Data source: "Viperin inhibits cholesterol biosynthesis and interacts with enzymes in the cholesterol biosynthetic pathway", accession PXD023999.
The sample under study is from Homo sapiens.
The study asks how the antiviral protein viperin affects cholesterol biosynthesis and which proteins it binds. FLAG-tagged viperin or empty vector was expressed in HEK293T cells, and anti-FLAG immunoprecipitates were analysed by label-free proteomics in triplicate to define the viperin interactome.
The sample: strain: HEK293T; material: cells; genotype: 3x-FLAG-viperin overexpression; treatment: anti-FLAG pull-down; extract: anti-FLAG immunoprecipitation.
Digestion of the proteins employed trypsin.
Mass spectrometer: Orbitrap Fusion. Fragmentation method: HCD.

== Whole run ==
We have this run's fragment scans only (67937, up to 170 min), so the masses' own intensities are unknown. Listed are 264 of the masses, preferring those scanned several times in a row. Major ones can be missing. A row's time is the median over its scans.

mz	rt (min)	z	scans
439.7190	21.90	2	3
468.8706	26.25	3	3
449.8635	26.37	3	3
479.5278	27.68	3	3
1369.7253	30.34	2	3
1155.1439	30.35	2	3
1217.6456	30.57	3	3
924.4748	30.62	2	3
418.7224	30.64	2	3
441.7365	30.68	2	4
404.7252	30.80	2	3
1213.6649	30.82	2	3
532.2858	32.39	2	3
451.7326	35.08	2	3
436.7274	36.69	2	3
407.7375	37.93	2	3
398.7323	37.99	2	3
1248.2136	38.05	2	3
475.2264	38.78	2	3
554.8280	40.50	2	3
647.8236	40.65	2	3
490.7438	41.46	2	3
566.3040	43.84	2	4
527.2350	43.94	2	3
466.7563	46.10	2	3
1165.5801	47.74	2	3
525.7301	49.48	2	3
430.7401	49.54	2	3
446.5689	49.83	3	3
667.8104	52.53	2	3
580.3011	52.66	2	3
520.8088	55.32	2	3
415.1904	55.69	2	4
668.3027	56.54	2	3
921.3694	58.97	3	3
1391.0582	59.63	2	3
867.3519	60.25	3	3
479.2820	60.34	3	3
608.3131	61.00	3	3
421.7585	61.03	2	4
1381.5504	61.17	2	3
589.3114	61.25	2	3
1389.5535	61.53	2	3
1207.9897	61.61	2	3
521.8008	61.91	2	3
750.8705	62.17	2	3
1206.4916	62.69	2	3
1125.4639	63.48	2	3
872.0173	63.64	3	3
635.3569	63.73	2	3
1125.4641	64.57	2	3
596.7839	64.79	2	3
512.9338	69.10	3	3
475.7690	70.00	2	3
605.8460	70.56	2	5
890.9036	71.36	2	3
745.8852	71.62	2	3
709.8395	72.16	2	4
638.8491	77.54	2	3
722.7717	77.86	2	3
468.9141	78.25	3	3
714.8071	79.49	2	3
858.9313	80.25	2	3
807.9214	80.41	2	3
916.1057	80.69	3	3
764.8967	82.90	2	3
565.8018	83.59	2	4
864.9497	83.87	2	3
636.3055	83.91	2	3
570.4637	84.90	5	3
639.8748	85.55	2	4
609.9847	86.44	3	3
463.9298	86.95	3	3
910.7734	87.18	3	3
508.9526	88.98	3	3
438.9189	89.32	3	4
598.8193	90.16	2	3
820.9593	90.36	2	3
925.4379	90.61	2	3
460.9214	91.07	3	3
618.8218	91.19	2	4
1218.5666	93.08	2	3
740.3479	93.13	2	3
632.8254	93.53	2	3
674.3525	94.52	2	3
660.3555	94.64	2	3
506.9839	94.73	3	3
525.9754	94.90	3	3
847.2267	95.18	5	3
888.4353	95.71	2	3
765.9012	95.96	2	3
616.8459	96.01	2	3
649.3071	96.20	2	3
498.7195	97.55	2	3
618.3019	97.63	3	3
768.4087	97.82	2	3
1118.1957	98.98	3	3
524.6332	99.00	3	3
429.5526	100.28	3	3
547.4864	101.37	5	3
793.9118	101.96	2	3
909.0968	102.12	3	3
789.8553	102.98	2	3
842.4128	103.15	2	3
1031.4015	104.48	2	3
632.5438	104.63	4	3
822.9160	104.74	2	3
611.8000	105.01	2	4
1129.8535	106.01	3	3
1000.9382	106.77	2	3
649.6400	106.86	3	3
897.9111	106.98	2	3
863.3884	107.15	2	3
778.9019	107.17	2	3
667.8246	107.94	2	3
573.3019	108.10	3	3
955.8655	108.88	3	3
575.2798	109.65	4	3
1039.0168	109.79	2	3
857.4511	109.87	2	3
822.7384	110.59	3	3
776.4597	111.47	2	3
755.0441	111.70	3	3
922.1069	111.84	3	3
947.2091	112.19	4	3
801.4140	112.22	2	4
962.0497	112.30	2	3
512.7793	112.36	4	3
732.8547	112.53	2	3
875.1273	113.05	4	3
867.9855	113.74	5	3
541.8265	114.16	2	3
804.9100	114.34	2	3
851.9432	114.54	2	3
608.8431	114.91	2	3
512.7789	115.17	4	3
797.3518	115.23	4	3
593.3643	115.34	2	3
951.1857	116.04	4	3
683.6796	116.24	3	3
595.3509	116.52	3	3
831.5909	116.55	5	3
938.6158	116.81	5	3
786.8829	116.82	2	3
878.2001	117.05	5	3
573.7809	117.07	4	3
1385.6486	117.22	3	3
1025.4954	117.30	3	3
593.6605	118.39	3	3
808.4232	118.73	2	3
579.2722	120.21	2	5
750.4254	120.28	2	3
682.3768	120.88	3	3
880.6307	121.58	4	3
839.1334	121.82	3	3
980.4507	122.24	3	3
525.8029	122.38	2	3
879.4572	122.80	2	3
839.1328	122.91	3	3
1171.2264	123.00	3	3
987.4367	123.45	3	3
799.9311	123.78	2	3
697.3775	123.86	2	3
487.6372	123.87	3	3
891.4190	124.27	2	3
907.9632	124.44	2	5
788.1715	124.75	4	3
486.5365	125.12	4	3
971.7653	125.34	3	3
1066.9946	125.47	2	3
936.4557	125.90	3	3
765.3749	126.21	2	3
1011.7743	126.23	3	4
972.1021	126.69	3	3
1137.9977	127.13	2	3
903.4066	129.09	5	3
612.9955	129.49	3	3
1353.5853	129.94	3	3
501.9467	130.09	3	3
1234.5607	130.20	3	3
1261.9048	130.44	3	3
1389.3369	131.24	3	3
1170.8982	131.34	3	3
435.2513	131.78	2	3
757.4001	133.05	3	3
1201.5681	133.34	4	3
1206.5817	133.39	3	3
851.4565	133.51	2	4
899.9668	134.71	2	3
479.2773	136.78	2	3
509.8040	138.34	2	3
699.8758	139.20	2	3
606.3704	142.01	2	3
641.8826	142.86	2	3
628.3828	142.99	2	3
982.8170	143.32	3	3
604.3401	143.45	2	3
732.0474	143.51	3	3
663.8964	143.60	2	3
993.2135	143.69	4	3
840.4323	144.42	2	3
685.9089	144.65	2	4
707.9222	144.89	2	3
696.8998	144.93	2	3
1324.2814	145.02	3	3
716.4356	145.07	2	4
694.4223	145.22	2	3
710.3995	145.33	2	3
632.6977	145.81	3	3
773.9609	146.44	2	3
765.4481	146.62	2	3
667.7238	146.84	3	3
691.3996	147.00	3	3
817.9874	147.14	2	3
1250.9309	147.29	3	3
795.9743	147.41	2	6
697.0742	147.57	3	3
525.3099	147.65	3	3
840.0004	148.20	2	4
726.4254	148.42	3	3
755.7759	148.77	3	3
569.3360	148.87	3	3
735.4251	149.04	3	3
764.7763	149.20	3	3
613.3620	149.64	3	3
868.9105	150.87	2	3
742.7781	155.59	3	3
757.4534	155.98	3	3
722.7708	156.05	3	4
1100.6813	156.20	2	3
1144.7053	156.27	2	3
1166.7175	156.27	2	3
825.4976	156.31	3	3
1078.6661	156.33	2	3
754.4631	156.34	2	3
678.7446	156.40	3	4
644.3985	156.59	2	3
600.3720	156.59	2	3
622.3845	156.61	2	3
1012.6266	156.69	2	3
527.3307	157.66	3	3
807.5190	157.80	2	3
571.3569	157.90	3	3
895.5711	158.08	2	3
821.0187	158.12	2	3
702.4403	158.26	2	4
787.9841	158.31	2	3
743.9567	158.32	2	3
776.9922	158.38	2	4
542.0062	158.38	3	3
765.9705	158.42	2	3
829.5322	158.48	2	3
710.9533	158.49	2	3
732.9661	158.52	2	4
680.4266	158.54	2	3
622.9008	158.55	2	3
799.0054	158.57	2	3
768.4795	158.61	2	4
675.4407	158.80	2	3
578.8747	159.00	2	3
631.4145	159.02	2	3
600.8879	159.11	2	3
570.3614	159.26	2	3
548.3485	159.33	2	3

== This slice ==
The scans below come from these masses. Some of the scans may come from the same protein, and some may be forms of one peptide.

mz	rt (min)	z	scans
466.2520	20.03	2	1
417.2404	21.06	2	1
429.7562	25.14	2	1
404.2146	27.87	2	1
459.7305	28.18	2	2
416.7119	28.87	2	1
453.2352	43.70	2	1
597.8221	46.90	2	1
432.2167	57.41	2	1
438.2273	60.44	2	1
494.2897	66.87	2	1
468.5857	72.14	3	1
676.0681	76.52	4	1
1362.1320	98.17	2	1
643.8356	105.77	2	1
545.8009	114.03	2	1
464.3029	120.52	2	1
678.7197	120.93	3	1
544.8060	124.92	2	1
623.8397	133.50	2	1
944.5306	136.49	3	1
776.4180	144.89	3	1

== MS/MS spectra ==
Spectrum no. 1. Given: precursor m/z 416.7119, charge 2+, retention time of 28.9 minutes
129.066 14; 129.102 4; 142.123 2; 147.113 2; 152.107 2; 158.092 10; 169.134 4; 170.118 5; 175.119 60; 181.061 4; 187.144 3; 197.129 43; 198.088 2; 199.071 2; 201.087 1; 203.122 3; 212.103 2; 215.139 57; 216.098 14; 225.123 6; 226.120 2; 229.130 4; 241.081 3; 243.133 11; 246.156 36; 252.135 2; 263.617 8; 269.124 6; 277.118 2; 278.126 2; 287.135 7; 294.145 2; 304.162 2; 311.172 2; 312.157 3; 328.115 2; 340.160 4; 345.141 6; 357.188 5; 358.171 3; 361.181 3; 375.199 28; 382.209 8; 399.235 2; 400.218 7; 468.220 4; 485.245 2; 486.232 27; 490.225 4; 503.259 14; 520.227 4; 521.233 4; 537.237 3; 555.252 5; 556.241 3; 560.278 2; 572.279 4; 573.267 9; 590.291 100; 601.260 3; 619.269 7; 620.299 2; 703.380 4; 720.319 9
Best candidate: EISQEAR
Est. probability: 99%
Close rivals: none found
Identified fragments: 590.291 is y5, 175.119 is y1, 215.139 is a2, 246.156 is y2, 375.199 is y3, 486.232 is y4-NH3, 503.259 is y4, 216.098 is internal SQ, 243.133 is b2, 158.092 is y1-NH3, 573.267 is y5-NH3, 287.135 is y5-NH3++, 345.141 is internal SQE, 225.123 is b2-H2O, 357.188 is y3-H2O, 229.130 is y2-NH3, 572.279 is y5-H2O, 703.380 is y6, 312.157 is b3-H2O, 358.171 is y3-NH3, 198.088 is internal SQ-H2O, 252.135 is y4++, 485.245 is y4-H2O, 201.087 is internal EA

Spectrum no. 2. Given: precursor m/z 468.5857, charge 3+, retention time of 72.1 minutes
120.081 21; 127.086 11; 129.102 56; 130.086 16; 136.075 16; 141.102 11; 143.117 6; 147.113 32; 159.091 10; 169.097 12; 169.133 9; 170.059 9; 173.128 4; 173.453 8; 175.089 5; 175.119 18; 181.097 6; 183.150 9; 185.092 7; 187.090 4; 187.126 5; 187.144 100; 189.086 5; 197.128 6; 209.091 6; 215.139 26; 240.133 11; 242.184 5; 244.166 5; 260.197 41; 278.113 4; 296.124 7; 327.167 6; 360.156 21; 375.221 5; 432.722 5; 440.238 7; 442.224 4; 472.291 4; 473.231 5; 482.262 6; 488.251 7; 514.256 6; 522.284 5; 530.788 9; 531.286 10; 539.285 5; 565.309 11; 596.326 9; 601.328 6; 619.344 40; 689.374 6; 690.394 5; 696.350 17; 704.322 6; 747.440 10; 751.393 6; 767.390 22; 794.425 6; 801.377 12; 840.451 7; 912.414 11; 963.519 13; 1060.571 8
Best candidate: TLEPSEKPFDLK
Est. probability: 99%
Close rivals: none found
Identified fragments: 187.144 is a2, 129.102 is y1-H2O, 260.197 is y2, 619.344 is y5, 147.113 is y1, 215.139 is b2, 767.390 is b7-H2O, 360.156 is internal PFD, 120.081 is F immonium, 130.086 is y1-NH3, 963.519 is y8, 531.286 is y9++ isotope, 747.440 is y6, 530.788 is y9++, 1060.571 is y9, 488.251 is internal KPFD, 185.092 is internal PS, 482.262 is y8++, 601.328 is y5-H2O, 197.128 is b2-H2O, 539.285 is internal PSEKP, 375.221 is y3, 432.722 is b8-H2O++

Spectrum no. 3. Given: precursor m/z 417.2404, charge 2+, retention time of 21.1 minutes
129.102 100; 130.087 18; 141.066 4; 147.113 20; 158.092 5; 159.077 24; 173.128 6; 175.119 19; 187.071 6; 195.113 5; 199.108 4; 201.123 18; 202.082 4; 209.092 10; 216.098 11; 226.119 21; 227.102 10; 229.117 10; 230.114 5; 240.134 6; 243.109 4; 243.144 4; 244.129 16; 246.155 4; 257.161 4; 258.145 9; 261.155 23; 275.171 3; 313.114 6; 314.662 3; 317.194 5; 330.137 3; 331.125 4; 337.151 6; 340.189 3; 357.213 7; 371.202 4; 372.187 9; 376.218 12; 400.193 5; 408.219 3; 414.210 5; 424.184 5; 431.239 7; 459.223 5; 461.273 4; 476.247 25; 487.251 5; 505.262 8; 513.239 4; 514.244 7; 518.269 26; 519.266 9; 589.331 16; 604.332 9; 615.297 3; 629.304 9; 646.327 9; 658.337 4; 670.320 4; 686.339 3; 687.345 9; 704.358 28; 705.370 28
Best candidate: KTVETQK
Est. probability: 99%
Close rivals: none found
Identified fragments: 129.102 is y1-H2O, 705.370 is y6, 147.113 is y1, 130.087 is y1-NH3, 244.129 is y4-H2O++, 376.218 is y3, 604.332 is y5, 258.145 is y2-NH3, 505.262 is y4, 487.251 is y4-H2O, 257.161 is y2-H2O, 275.171 is y2
Probably mixed in: KDISQNK [z=2] - 261.155 is y2, 357.213 is b3, 476.247 is y4, 589.331 is y5, 704.358 is y6

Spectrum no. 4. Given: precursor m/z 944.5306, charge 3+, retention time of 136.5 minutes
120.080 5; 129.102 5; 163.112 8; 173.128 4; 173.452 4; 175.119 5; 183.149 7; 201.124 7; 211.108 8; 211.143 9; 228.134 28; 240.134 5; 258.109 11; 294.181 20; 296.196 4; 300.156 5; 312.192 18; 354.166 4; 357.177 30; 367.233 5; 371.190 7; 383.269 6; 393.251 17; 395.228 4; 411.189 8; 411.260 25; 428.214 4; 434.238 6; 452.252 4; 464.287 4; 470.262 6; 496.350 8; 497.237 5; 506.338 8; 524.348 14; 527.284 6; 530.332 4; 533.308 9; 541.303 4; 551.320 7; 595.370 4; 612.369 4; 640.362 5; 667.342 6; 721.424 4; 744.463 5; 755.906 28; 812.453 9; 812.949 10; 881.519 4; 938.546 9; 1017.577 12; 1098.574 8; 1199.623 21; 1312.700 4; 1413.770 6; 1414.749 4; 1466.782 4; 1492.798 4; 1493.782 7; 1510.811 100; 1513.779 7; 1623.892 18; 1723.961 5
Best candidate: VQELGLSAPLTVLPTITC(cam)GHTIEILR
Est. probability: 99%
Close rivals: none found
Identified fragments: 1510.811 is y13, 357.177 is b3, 228.134 is b2, 755.906 is y13++, 411.260 is internal PLTV, 1199.623 is y10, 294.181 is internal PLT-H2O, 1623.892 is y14, 312.192 is internal PLT, 524.348 is internal PLTVL, 1017.577 is y18++, 258.109 is internal QE, 812.949 is y14++ isotope, 211.143 is internal PL, 812.453 is y14++, 938.546 is y8, 1098.574 is y9, 211.108 is b2-NH3, 201.124 is internal LS, 1493.782 is y13-NH3, 183.149 is internal PL-CO, 527.284 is b5, 1413.770 is y12, 470.262 is b4, 744.463 is y6, 175.119 is y1, 300.156 is internal ELG, 640.362 is b6, 428.214 is internal QELG, 1312.700 is y11, 612.369 is a6, 881.519 is y7, 452.252 is b4-H2O, 1492.798 is y13-H2O, 173.128 is internal LS-CO, 530.332 is y4

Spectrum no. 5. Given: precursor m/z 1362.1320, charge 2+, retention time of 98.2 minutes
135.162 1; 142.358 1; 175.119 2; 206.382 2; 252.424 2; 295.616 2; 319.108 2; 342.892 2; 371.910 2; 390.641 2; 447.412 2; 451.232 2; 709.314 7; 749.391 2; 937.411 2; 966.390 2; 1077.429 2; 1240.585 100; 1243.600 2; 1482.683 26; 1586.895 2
Best candidate: no peptide assigned

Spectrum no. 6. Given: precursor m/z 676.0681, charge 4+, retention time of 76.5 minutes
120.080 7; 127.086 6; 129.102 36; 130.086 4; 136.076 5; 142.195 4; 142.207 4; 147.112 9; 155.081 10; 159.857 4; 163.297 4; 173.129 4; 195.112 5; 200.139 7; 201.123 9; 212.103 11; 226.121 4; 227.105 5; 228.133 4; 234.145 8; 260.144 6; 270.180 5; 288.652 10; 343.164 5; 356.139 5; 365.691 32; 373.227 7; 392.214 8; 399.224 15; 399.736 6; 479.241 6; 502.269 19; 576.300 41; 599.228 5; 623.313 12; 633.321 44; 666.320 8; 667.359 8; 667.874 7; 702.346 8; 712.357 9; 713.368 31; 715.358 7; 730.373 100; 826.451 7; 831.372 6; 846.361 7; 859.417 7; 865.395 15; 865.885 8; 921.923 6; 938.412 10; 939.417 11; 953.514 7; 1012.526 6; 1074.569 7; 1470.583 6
Best candidate: MKLEPNLGEDDEDKDLEPGPSGTSK
Est. probability: 99%
Close rivals: none found
Identified fragments: 730.373 is y8, 633.321 is y7, 576.300 is y6, 129.102 is y1-H2O, 365.691 is y8++, 713.368 is b6, 502.269 is b4, 212.103 is internal PN, 155.081 is internal PG, 938.412 is y18++, 288.652 is y6++, 712.357 is y8-H2O, 147.112 is y1, 392.214 is y4, 234.145 is y2, 826.451 is b7, 200.139 is internal NL-CO, 373.227 is b3, 859.417 is y9, 479.241 is y5, 127.086 is internal PG-CO, 260.144 is b2, 921.923 is b16++, 343.164 is internal PSGT, 228.133 is internal NL, 130.086 is y1-NH3

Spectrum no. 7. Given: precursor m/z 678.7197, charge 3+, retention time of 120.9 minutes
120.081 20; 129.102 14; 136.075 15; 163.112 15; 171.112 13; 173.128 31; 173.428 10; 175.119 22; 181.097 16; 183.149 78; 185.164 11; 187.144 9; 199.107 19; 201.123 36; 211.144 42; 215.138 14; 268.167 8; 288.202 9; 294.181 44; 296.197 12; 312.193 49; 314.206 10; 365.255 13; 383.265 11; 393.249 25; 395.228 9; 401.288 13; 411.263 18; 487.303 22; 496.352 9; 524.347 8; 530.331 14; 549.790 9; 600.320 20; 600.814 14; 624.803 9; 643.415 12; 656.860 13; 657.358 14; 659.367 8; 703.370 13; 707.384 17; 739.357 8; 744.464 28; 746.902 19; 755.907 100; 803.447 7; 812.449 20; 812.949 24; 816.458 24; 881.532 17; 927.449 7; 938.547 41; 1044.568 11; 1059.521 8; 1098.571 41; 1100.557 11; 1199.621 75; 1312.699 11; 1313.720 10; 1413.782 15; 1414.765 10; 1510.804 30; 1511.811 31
Relative to scan 4, the neutral mass is about 797.43 Da lighter. Recurring here: scan 4's y7, y8, y9, y10, y11, y13, y13++ and y14++.
Best candidate: PLTVLPTITC(cam)GHTIEILR
Est. probability: 99%
Close rivals: none found
Identified fragments: 755.907 is y13++, 183.149 is a2, 1199.621 is y10, 312.193 is b3, 294.181 is b3-H2O, 211.144 is b2, 1098.571 is y9, 938.547 is y8, 201.123 is internal TV, 173.128 is internal TV-CO, 1511.811 is y13 isotope, 1510.804 is y13, 744.464 is y6, 393.249 is b4-H2O, 812.949 is y14++ isotope, 175.119 is y1, 812.449 is y14++, 600.320 is y10++, 746.902 is y13-H2O++, 199.107 is internal PT, 411.263 is b4, 707.384 is y12++, 881.532 is y7, 181.097 is internal PT-H2O, 657.358 is y11++ isotope, 530.331 is y4, 215.138 is internal LT, 656.860 is y11++, 171.112 is internal PT-CO, 401.288 is y3, 296.197 is internal LTV-H2O, 643.415 is y5, 1312.699 is y11, 383.265 is a4, 314.206 is internal LTV, 549.790 is y9++, 288.202 is y2, 496.352 is a5, 187.144 is internal LT-CO, 524.347 is b5, 803.447 is y14-H2O++

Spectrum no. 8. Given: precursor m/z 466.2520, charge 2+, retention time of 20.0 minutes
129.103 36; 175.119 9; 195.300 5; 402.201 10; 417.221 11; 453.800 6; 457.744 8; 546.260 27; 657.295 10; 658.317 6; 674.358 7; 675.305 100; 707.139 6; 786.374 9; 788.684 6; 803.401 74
Best candidate: KKEEQNR
Est. probability: 99%
Close rivals: none found
Identified fragments: 675.305 is y5, 803.401 is y6, 546.260 is y4, 417.221 is y3, 657.295 is y5-H2O, 402.201 is y6++, 175.119 is y1, 786.374 is y6-NH3

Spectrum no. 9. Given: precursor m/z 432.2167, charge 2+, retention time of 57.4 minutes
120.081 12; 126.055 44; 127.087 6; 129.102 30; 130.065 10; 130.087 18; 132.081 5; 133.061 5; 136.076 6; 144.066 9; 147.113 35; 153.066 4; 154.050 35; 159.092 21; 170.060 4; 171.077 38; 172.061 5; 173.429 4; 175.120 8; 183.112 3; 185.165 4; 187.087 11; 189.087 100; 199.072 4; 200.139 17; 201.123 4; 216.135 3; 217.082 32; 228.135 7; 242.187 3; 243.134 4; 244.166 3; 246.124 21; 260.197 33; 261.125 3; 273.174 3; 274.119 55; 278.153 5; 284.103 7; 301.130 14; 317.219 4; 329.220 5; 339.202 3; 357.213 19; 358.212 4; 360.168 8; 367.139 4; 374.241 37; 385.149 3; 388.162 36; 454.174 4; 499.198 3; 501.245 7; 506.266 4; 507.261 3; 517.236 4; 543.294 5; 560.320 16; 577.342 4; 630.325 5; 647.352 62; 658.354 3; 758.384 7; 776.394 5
Best candidate: SESWNLK
Est. probability: 99%
Close rivals: none found
Identified fragments: 189.087 is a2, 647.352 is y5, 274.119 is internal SW, 374.241 is y3, 388.162 is internal SWN, 147.113 is y1, 260.197 is y2, 217.082 is b2, 129.102 is y1-H2O, 159.092 is W immonium, 246.124 is internal SW-CO, 357.213 is y3-NH3, 130.087 is y1-NH3, 200.139 is internal NL-CO, 560.320 is y4, 301.130 is internal WN, 501.245 is internal SWNL, 758.384 is y6-H2O, 228.135 is internal NL, 543.294 is y4-NH3, 776.394 is y6, 630.325 is y5-NH3, 199.072 is b2-H2O, 242.187 is y2-H2O

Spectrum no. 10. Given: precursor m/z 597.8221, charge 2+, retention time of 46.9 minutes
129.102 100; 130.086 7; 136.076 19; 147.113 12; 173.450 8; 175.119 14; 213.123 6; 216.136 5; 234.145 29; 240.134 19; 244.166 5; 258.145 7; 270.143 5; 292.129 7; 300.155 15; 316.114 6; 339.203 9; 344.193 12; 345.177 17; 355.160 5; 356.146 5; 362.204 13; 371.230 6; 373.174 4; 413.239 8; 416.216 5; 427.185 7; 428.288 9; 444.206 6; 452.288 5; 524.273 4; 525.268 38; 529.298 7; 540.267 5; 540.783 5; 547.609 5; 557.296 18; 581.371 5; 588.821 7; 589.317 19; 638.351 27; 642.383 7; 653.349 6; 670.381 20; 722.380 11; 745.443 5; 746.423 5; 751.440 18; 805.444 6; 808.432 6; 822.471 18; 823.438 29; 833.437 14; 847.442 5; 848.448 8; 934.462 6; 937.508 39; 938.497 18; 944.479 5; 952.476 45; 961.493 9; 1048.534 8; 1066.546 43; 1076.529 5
Best candidate: KEDALLYQSK
Est. probability: 99%
Close rivals: none found
Identified fragments: 129.102 is y1-H2O, 1066.546 is y9, 937.508 is y8, 525.268 is y4, 234.145 is y2, 638.351 is y5, 670.381 is b6, 240.134 is b2-H2O, 589.317 is p-NH3++, 136.076 is Y immonium, 751.440 is y6, 822.471 is y7, 557.296 is b5, 345.177 is a3, 300.155 is internal DAL, 833.437 is b7, 362.204 is y3, 147.113 is y1, 344.193 is y3-H2O, 961.493 is b8, 413.239 is internal DALL, 1048.534 is b9, 529.298 is a5, 258.145 is b2, 588.821 is p-H2O++, 427.185 is b4-NH3, 292.129 is internal YQ, 130.086 is y1-NH3, 642.383 is a6, 653.349 is b6-NH3, 316.114 is internal EDA, 444.206 is b4, 805.444 is y7-NH3, 540.267 is b5-NH3, 216.136 is y2-H2O, 270.143 is b5-H2O++, 944.479 is b8-NH3, 416.216 is a4, 355.160 is b3-H2O, 356.146 is b3-NH3, 373.174 is b3

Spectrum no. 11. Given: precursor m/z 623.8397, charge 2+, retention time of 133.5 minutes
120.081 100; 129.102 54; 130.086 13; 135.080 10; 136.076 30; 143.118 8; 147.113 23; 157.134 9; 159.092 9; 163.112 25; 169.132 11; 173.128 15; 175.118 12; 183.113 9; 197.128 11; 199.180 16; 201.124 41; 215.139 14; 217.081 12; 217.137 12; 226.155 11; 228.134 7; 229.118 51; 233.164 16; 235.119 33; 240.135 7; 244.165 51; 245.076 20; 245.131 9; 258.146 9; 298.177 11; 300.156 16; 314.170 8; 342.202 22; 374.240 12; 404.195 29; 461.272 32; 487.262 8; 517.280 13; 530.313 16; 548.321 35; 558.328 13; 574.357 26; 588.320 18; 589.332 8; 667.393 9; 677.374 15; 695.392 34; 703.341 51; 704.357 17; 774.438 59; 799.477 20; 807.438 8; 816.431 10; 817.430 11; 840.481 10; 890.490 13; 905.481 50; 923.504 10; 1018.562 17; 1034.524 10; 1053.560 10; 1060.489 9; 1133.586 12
Best candidate: LDLMAEISNLK
Est. probability: 99%
Close rivals: none found
Identified fragments: 774.438 is y7, 129.102 is y1-H2O, 229.118 is b2, 905.481 is y8, 201.124 is a2, 461.272 is y4, 574.357 is y5, 147.113 is y1, 342.202 is b3, 1018.562 is y9, 130.086 is y1-NH3, 374.240 is y3, 1133.586 is y10, 314.170 is internal AEI

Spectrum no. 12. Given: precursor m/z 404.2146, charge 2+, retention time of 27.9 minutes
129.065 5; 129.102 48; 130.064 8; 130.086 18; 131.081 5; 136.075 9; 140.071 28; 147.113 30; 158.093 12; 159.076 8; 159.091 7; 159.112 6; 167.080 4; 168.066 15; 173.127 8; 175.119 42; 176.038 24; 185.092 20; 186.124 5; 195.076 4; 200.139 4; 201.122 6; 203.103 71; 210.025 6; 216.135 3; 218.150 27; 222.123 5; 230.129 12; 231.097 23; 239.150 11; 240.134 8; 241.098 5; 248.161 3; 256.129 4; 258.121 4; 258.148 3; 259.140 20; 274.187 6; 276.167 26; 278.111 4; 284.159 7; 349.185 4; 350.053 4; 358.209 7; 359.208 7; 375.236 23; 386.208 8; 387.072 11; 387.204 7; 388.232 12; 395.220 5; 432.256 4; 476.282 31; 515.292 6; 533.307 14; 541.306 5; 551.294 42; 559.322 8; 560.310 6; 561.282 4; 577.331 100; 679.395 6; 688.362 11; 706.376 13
Best candidate: TETTVTR
Est. probability: 99%
Close rivals: none found
Identified fragments: 577.331 is y5, 203.103 is a2, 175.119 is y1, 476.282 is y4, 276.167 is y2, 375.236 is y3, 231.097 is b2, 259.140 is y2-NH3, 706.376 is y6, 230.129 is y4-NH3++, 158.093 is y1-NH3, 688.362 is y6-H2O, 559.322 is y5-H2O, 173.127 is internal TV-CO, 358.209 is y3-NH3, 201.122 is internal TV, 560.310 is y5-NH3

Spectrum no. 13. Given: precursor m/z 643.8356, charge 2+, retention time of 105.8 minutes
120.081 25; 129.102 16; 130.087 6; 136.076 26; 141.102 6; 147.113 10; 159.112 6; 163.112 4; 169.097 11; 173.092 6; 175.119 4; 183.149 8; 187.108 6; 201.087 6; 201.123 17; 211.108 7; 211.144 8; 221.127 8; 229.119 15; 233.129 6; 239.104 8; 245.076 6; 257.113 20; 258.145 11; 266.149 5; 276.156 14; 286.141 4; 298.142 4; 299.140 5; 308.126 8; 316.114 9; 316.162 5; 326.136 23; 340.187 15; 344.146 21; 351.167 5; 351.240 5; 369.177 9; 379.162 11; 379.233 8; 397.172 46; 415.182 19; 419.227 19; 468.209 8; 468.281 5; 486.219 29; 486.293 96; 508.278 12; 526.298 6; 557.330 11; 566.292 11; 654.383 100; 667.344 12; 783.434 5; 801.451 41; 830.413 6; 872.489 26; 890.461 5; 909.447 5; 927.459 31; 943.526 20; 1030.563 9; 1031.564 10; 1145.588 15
Best candidate: GEEVAVPPGLVGY
Est. probability: 55%
Close rivals: none found
Identified fragments: 397.172 is b4-H2O, 801.451 is y8, 486.219 is b5, 136.076 is Y immonium, 872.489 is y9, 415.182 is b4, 508.278 is y5, 1031.564 is b11-H2O isotope, 316.114 is b3, 1030.563 is b11-H2O, 468.209 is b5-H2O, 239.104 is y2

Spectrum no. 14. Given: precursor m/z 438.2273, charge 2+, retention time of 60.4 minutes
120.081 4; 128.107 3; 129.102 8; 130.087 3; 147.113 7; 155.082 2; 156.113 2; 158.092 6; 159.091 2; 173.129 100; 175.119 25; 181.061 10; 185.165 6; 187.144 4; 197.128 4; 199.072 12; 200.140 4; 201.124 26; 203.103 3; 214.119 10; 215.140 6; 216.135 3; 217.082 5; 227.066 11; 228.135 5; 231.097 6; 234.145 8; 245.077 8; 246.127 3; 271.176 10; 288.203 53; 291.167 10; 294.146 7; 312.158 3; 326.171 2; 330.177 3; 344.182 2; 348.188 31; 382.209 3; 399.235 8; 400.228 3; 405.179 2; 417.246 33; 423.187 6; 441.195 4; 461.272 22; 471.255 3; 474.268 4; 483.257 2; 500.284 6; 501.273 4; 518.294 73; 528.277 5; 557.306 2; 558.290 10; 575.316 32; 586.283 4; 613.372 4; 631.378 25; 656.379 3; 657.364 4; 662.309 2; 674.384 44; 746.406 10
Best candidate: EDLTEIR
Est. probability: 99%
Close rivals: none found
Identified fragments: 518.294 is y4, 288.203 is y2, 417.246 is y3, 631.378 is y5, 175.119 is y1, 227.066 is b2-H2O, 271.176 is y2-NH3, 746.406 is y6, 399.235 is y3-H2O, 245.077 is b2, 500.284 is y4-H2O, 158.092 is y1-NH3, 217.082 is a2, 613.372 is y5-H2O, 501.273 is y4-NH3, 441.195 is b4-H2O, 344.182 is internal LTE, 326.171 is internal LTE-H2O

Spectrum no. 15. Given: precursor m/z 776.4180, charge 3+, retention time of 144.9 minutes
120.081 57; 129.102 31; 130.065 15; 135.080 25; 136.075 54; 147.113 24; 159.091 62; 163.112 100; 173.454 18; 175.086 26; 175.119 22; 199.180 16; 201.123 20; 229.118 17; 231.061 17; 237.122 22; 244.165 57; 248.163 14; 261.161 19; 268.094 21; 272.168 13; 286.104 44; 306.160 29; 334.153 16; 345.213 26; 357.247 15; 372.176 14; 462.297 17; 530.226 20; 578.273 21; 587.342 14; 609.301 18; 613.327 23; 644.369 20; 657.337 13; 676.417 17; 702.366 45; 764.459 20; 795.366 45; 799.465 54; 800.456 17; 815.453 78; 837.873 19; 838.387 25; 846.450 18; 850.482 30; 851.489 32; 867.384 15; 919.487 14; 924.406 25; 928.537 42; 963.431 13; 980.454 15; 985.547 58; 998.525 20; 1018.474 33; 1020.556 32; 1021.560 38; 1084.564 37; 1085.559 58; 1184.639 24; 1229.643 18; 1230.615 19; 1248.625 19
Best candidate: KIIDSLEWLDDAIIDEITPK
Est. probability: 99%
Close rivals: none found
Identified fragments: 815.453 is y7, 159.091 is W immonium, 985.547 is b8, 244.165 is y2, 799.465 is b7, 702.366 is y6, 928.537 is y8, 129.102 is y1-H2O, 345.213 is y3, 147.113 is y1, 530.226 is internal WLDD, 1229.643 is y11, 587.342 is y5

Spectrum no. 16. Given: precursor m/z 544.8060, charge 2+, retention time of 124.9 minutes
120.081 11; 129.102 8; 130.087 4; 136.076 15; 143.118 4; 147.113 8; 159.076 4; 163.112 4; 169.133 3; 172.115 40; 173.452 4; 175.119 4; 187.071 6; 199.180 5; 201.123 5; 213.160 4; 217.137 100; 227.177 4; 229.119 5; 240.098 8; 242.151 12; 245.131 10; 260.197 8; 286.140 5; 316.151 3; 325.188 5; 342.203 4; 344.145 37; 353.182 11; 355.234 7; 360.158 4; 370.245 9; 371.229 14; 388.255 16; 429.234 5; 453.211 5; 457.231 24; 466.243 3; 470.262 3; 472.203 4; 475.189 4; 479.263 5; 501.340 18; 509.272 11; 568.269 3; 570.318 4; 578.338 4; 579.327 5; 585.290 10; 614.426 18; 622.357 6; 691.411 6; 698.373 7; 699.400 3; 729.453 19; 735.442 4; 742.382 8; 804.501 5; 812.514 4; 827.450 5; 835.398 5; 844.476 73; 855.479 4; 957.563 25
Best candidate: MLDDLLQLK
Est. probability: 99%
Close rivals: none found
Identified fragments: 217.137 is a2, 844.476 is y7, 344.145 is internal LDD, 957.563 is y8, 457.231 is internal LDDL, 729.453 is y6, 501.340 is y4, 614.426 is y5, 388.255 is y3, 371.229 is y3-NH3, 242.151 is internal LQ, 245.131 is b2, 370.245 is y3-H2O, 260.197 is y2, 147.113 is y1, 129.102 is y1-H2O, 355.234 is internal LLQ, 201.123 is internal LD-CO, 827.450 is y7-NH3, 199.180 is internal LL-CO, 229.119 is internal LD, 227.177 is internal LL, 130.087 is y1-NH3, 360.158 is b3, 475.189 is b4, 342.203 is internal DLL, 470.262 is internal DLLQ

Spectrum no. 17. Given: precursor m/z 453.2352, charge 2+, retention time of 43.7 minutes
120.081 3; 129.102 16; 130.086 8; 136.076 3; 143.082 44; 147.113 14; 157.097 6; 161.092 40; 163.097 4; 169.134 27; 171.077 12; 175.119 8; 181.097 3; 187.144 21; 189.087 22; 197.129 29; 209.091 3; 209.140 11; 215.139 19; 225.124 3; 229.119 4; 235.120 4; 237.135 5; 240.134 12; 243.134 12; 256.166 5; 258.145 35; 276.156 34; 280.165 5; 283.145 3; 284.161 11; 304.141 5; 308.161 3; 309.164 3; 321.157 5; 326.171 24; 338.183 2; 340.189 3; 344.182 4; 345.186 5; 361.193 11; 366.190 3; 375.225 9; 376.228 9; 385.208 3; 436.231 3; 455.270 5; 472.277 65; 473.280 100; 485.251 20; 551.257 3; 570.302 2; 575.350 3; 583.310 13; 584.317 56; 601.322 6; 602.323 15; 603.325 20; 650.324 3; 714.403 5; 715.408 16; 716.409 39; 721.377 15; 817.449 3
Best candidate: SPHVFYR
Est. probability: 90%
Close rivals: none found
Identified fragments: 584.317 is y4, 485.251 is y3, 721.377 is y5, 361.193 is y5++, 175.119 is y1, 157.097 is a2, 304.141 is b3-H2O, 321.157 is y2-NH3, 136.076 is Y immonium, 120.081 is F immonium, 338.183 is y2

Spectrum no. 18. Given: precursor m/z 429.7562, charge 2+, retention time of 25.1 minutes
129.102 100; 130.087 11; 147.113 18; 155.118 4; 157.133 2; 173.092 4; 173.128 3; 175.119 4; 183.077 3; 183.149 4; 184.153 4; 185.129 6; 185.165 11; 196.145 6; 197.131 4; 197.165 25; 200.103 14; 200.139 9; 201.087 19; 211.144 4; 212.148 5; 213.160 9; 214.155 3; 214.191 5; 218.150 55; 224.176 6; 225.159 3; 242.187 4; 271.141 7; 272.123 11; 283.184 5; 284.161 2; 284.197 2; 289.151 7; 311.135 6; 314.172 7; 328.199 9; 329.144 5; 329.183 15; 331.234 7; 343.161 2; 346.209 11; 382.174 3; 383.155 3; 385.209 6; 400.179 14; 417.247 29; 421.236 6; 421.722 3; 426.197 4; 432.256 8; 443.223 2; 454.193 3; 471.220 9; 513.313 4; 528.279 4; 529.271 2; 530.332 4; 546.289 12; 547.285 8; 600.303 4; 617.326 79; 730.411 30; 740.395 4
Best candidate: KIAEAQAK
Est. probability: 99%
Close rivals: none found
Identified fragments: 129.102 is y1-H2O, 617.326 is y6, 218.150 is y2, 730.411 is y7, 417.247 is y4, 201.087 is internal AE, 147.113 is y1, 329.183 is y3-NH3, 200.103 is internal AQ, 546.289 is y5, 272.123 is internal AEA, 130.087 is y1-NH3, 346.209 is y3, 200.139 is y2-H2O, 328.199 is y3-H2O, 314.172 is internal IAE, 271.141 is internal AQA, 311.135 is internal EAQ-H2O, 224.176 is b2-H2O, 185.129 is internal IA, 385.209 is internal IAEA, 214.191 is a2, 329.144 is internal EAQ, 528.279 is y5-H2O, 173.092 is internal AE-CO, 600.303 is y6-NH3, 242.187 is b2, 225.159 is b2-NH3, 183.077 is internal AE-H2O, 157.133 is internal IA-CO

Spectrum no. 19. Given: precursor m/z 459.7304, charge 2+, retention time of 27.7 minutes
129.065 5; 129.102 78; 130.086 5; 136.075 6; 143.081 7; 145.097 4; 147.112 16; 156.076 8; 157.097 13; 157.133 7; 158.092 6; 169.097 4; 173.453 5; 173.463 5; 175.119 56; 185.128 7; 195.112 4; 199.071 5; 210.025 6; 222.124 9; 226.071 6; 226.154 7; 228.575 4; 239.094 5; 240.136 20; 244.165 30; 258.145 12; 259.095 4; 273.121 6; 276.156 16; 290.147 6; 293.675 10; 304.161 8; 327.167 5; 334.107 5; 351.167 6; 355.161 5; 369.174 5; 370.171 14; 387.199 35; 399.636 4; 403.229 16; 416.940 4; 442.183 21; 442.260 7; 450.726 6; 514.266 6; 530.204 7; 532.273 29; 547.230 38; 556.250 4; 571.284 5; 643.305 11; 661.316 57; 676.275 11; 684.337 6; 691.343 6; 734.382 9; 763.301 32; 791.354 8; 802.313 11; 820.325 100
Best candidate: EKEELDR
Est. probability: 90%
Close rivals: none found
Identified fragments: 661.316 is y5, 175.119 is y1, 532.273 is y4, 240.136 is b2-H2O, 403.229 is y3, 258.145 is b2, 643.305 is y5-H2O, 514.266 is y4-H2O, 158.092 is y1-NH3, 290.147 is y2, 450.726 is p-H2O++, 273.121 is y2-NH3, 369.174 is b3-H2O
Probably mixed in: VGSEC(cam)PDR [z=2] - 157.097 is b2, 387.199 is y3, 547.230 is y4, 676.275 is y5, 763.301 is y6, 820.325 is y7

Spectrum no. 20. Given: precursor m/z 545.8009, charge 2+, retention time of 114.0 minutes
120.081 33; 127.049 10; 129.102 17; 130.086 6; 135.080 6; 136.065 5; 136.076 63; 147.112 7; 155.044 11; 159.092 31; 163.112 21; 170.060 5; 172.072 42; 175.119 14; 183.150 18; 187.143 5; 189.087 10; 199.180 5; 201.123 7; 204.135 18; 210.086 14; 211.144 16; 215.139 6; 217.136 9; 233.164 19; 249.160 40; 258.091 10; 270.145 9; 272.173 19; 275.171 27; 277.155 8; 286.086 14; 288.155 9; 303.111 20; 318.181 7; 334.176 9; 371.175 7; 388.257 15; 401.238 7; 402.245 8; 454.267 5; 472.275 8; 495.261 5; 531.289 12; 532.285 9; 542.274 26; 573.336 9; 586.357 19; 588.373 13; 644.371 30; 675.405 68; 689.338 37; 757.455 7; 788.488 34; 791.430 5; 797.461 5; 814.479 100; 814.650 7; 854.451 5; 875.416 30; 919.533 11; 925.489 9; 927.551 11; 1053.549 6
Best candidate: GNMLSSLLAGK
Est. probability: 99%
Close rivals: none found
Identified fragments: 675.405 is y7, 172.072 is b2, 788.488 is y8, 275.171 is y3, 303.111 is b3, 204.135 is y2, 129.102 is y1-H2O, 388.257 is y4, 286.086 is b3-NH3, 588.373 is y6, 155.044 is b2-NH3, 919.533 is y9, 288.155 is internal LSS, 270.145 is internal LSS-H2O, 401.238 is internal LSSL, 147.112 is y1, 130.086 is y1-NH3

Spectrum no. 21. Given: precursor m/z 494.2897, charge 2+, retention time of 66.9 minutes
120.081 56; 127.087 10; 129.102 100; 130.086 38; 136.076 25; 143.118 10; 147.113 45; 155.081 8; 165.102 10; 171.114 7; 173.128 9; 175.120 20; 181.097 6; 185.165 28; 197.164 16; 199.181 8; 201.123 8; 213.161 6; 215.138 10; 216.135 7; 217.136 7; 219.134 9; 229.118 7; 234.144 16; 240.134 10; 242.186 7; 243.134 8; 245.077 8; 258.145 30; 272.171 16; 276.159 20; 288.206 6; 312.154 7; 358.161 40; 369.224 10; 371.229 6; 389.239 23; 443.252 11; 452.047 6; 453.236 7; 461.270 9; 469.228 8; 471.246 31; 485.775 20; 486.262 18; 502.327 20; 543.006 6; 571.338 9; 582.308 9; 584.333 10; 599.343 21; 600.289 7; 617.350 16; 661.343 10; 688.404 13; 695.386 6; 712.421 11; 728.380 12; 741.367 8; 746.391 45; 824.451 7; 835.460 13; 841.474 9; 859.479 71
Best candidate: KLEDLLEK
Est. probability: 99%
Close rivals: none found
Identified fragments: 129.102 is y1-H2O, 859.479 is y7, 147.113 is y1, 746.391 is y6, 358.161 is internal LED, 130.086 is y1-NH3, 471.246 is internal LEDL, 258.145 is y2-H2O, 389.239 is y3, 599.343 is b5, 485.775 is p-NH3++, 502.327 is y4, 276.159 is y2, 486.262 is b4, 617.350 is y5, 728.380 is y6-H2O, 712.421 is b6, 215.138 is internal LE-CO, 582.308 is b5-NH3, 841.474 is b7, 201.123 is internal DL-CO, 469.228 is b4-NH3, 245.077 is internal ED, 243.134 is internal LE, 824.451 is b7-NH3, 242.186 is b2, 229.118 is internal DL, 371.229 is b3, 695.386 is b6-NH3

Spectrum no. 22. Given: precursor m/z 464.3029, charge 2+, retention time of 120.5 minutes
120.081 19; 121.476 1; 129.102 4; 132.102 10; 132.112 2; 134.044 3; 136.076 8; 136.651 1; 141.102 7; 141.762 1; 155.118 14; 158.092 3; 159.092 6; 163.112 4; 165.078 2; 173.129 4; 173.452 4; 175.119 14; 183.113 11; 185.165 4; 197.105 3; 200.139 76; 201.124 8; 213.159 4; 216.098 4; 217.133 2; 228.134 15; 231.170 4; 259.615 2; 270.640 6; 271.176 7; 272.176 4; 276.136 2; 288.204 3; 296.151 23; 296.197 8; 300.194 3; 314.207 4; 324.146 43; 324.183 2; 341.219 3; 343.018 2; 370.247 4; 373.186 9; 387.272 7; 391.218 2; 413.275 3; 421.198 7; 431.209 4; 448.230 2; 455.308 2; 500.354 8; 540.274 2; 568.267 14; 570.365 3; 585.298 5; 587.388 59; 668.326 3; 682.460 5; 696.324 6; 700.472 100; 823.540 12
Best candidate: NILSIVLR
Est. probability: 99%
Close rivals: none found
Identified fragments: 700.472 is y6, 200.139 is a2, 587.388 is y5, 228.134 is b2, 175.119 is y1, 183.113 is internal LS-H2O, 296.197 is internal ILS-H2O, 500.354 is y4, 201.124 is internal LS, 271.176 is y2-NH3, 387.272 is y3, 682.460 is y6-H2O, 370.247 is y3-NH3, 173.129 is internal LS-CO, 213.159 is internal IV, 314.207 is internal ILS, 185.165 is internal IV-CO, 288.204 is y2, 413.275 is internal LSIV, 341.219 is b3, 300.194 is internal SIV, 570.365 is y5-NH3, 158.092 is y1-NH3

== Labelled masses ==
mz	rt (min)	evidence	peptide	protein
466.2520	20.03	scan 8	KKEEQNR	QKI
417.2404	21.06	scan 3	KTVETQK	TRIM21
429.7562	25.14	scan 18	KIAEAQAK	ARGLU1
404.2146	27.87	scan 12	TETTVTR	HAX1
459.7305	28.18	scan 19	EKEELDR	-
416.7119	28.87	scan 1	EISQEAR	TRIM21
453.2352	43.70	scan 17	SPHVFYR	USP9X
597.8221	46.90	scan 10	KEDALLYQSK	EMD
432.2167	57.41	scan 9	SESWNLK	TRIM21
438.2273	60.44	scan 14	EDLTEIR	RPLP0 (or a close relative)
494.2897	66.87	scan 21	KLEDLLEK	NELFB
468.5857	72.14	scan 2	TLEPSEKPFDLK	COPG1
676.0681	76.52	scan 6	MKLEPNLGEDDEDKDLEPGPSGTSK	SYMPK
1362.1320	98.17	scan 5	unknown	-
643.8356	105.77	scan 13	GEEVAVPPGLVGY (uncertain)	RNASEH2C, if the peptide is right
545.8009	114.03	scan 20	GNMLSSLLAGK	CBS
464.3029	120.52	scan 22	NILSIVLR	USP9X
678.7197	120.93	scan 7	PLTVLPTITC(cam)GHTIEILR	CBS
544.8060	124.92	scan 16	MLDDLLQLK	CCT7
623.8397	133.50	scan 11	LDLMAEISNLK	PPFIBP1
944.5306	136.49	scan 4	VQELGLSAPLTVLPTITC(cam)GHTIEILR	CBS
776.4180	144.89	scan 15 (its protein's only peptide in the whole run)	KIIDSLEWLDDAIIDEITPK	FAR2 (rests on one peptide)

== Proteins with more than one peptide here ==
- Scans 1, 3 and 9: 3 peptides of E3 ubiquitin-protein ligase TRIM21 (TRIM21, P19474). These scans cover residues 78-84, 169-175 and 254-260 of its 475 residues.
- Scans 4, 7 and 20: 3 peptides of Cystathionine beta-synthase (CBS, P35520). These scans cover residues 414-439 and 462-472 of its 551 residues.
- Scans 17 and 22: 2 peptides of Ubiquitin carboxyl-terminal hydrolase 9X (USP9X, Q93008). These scans cover residues 394-401 and 593-599 of its 2554 residues.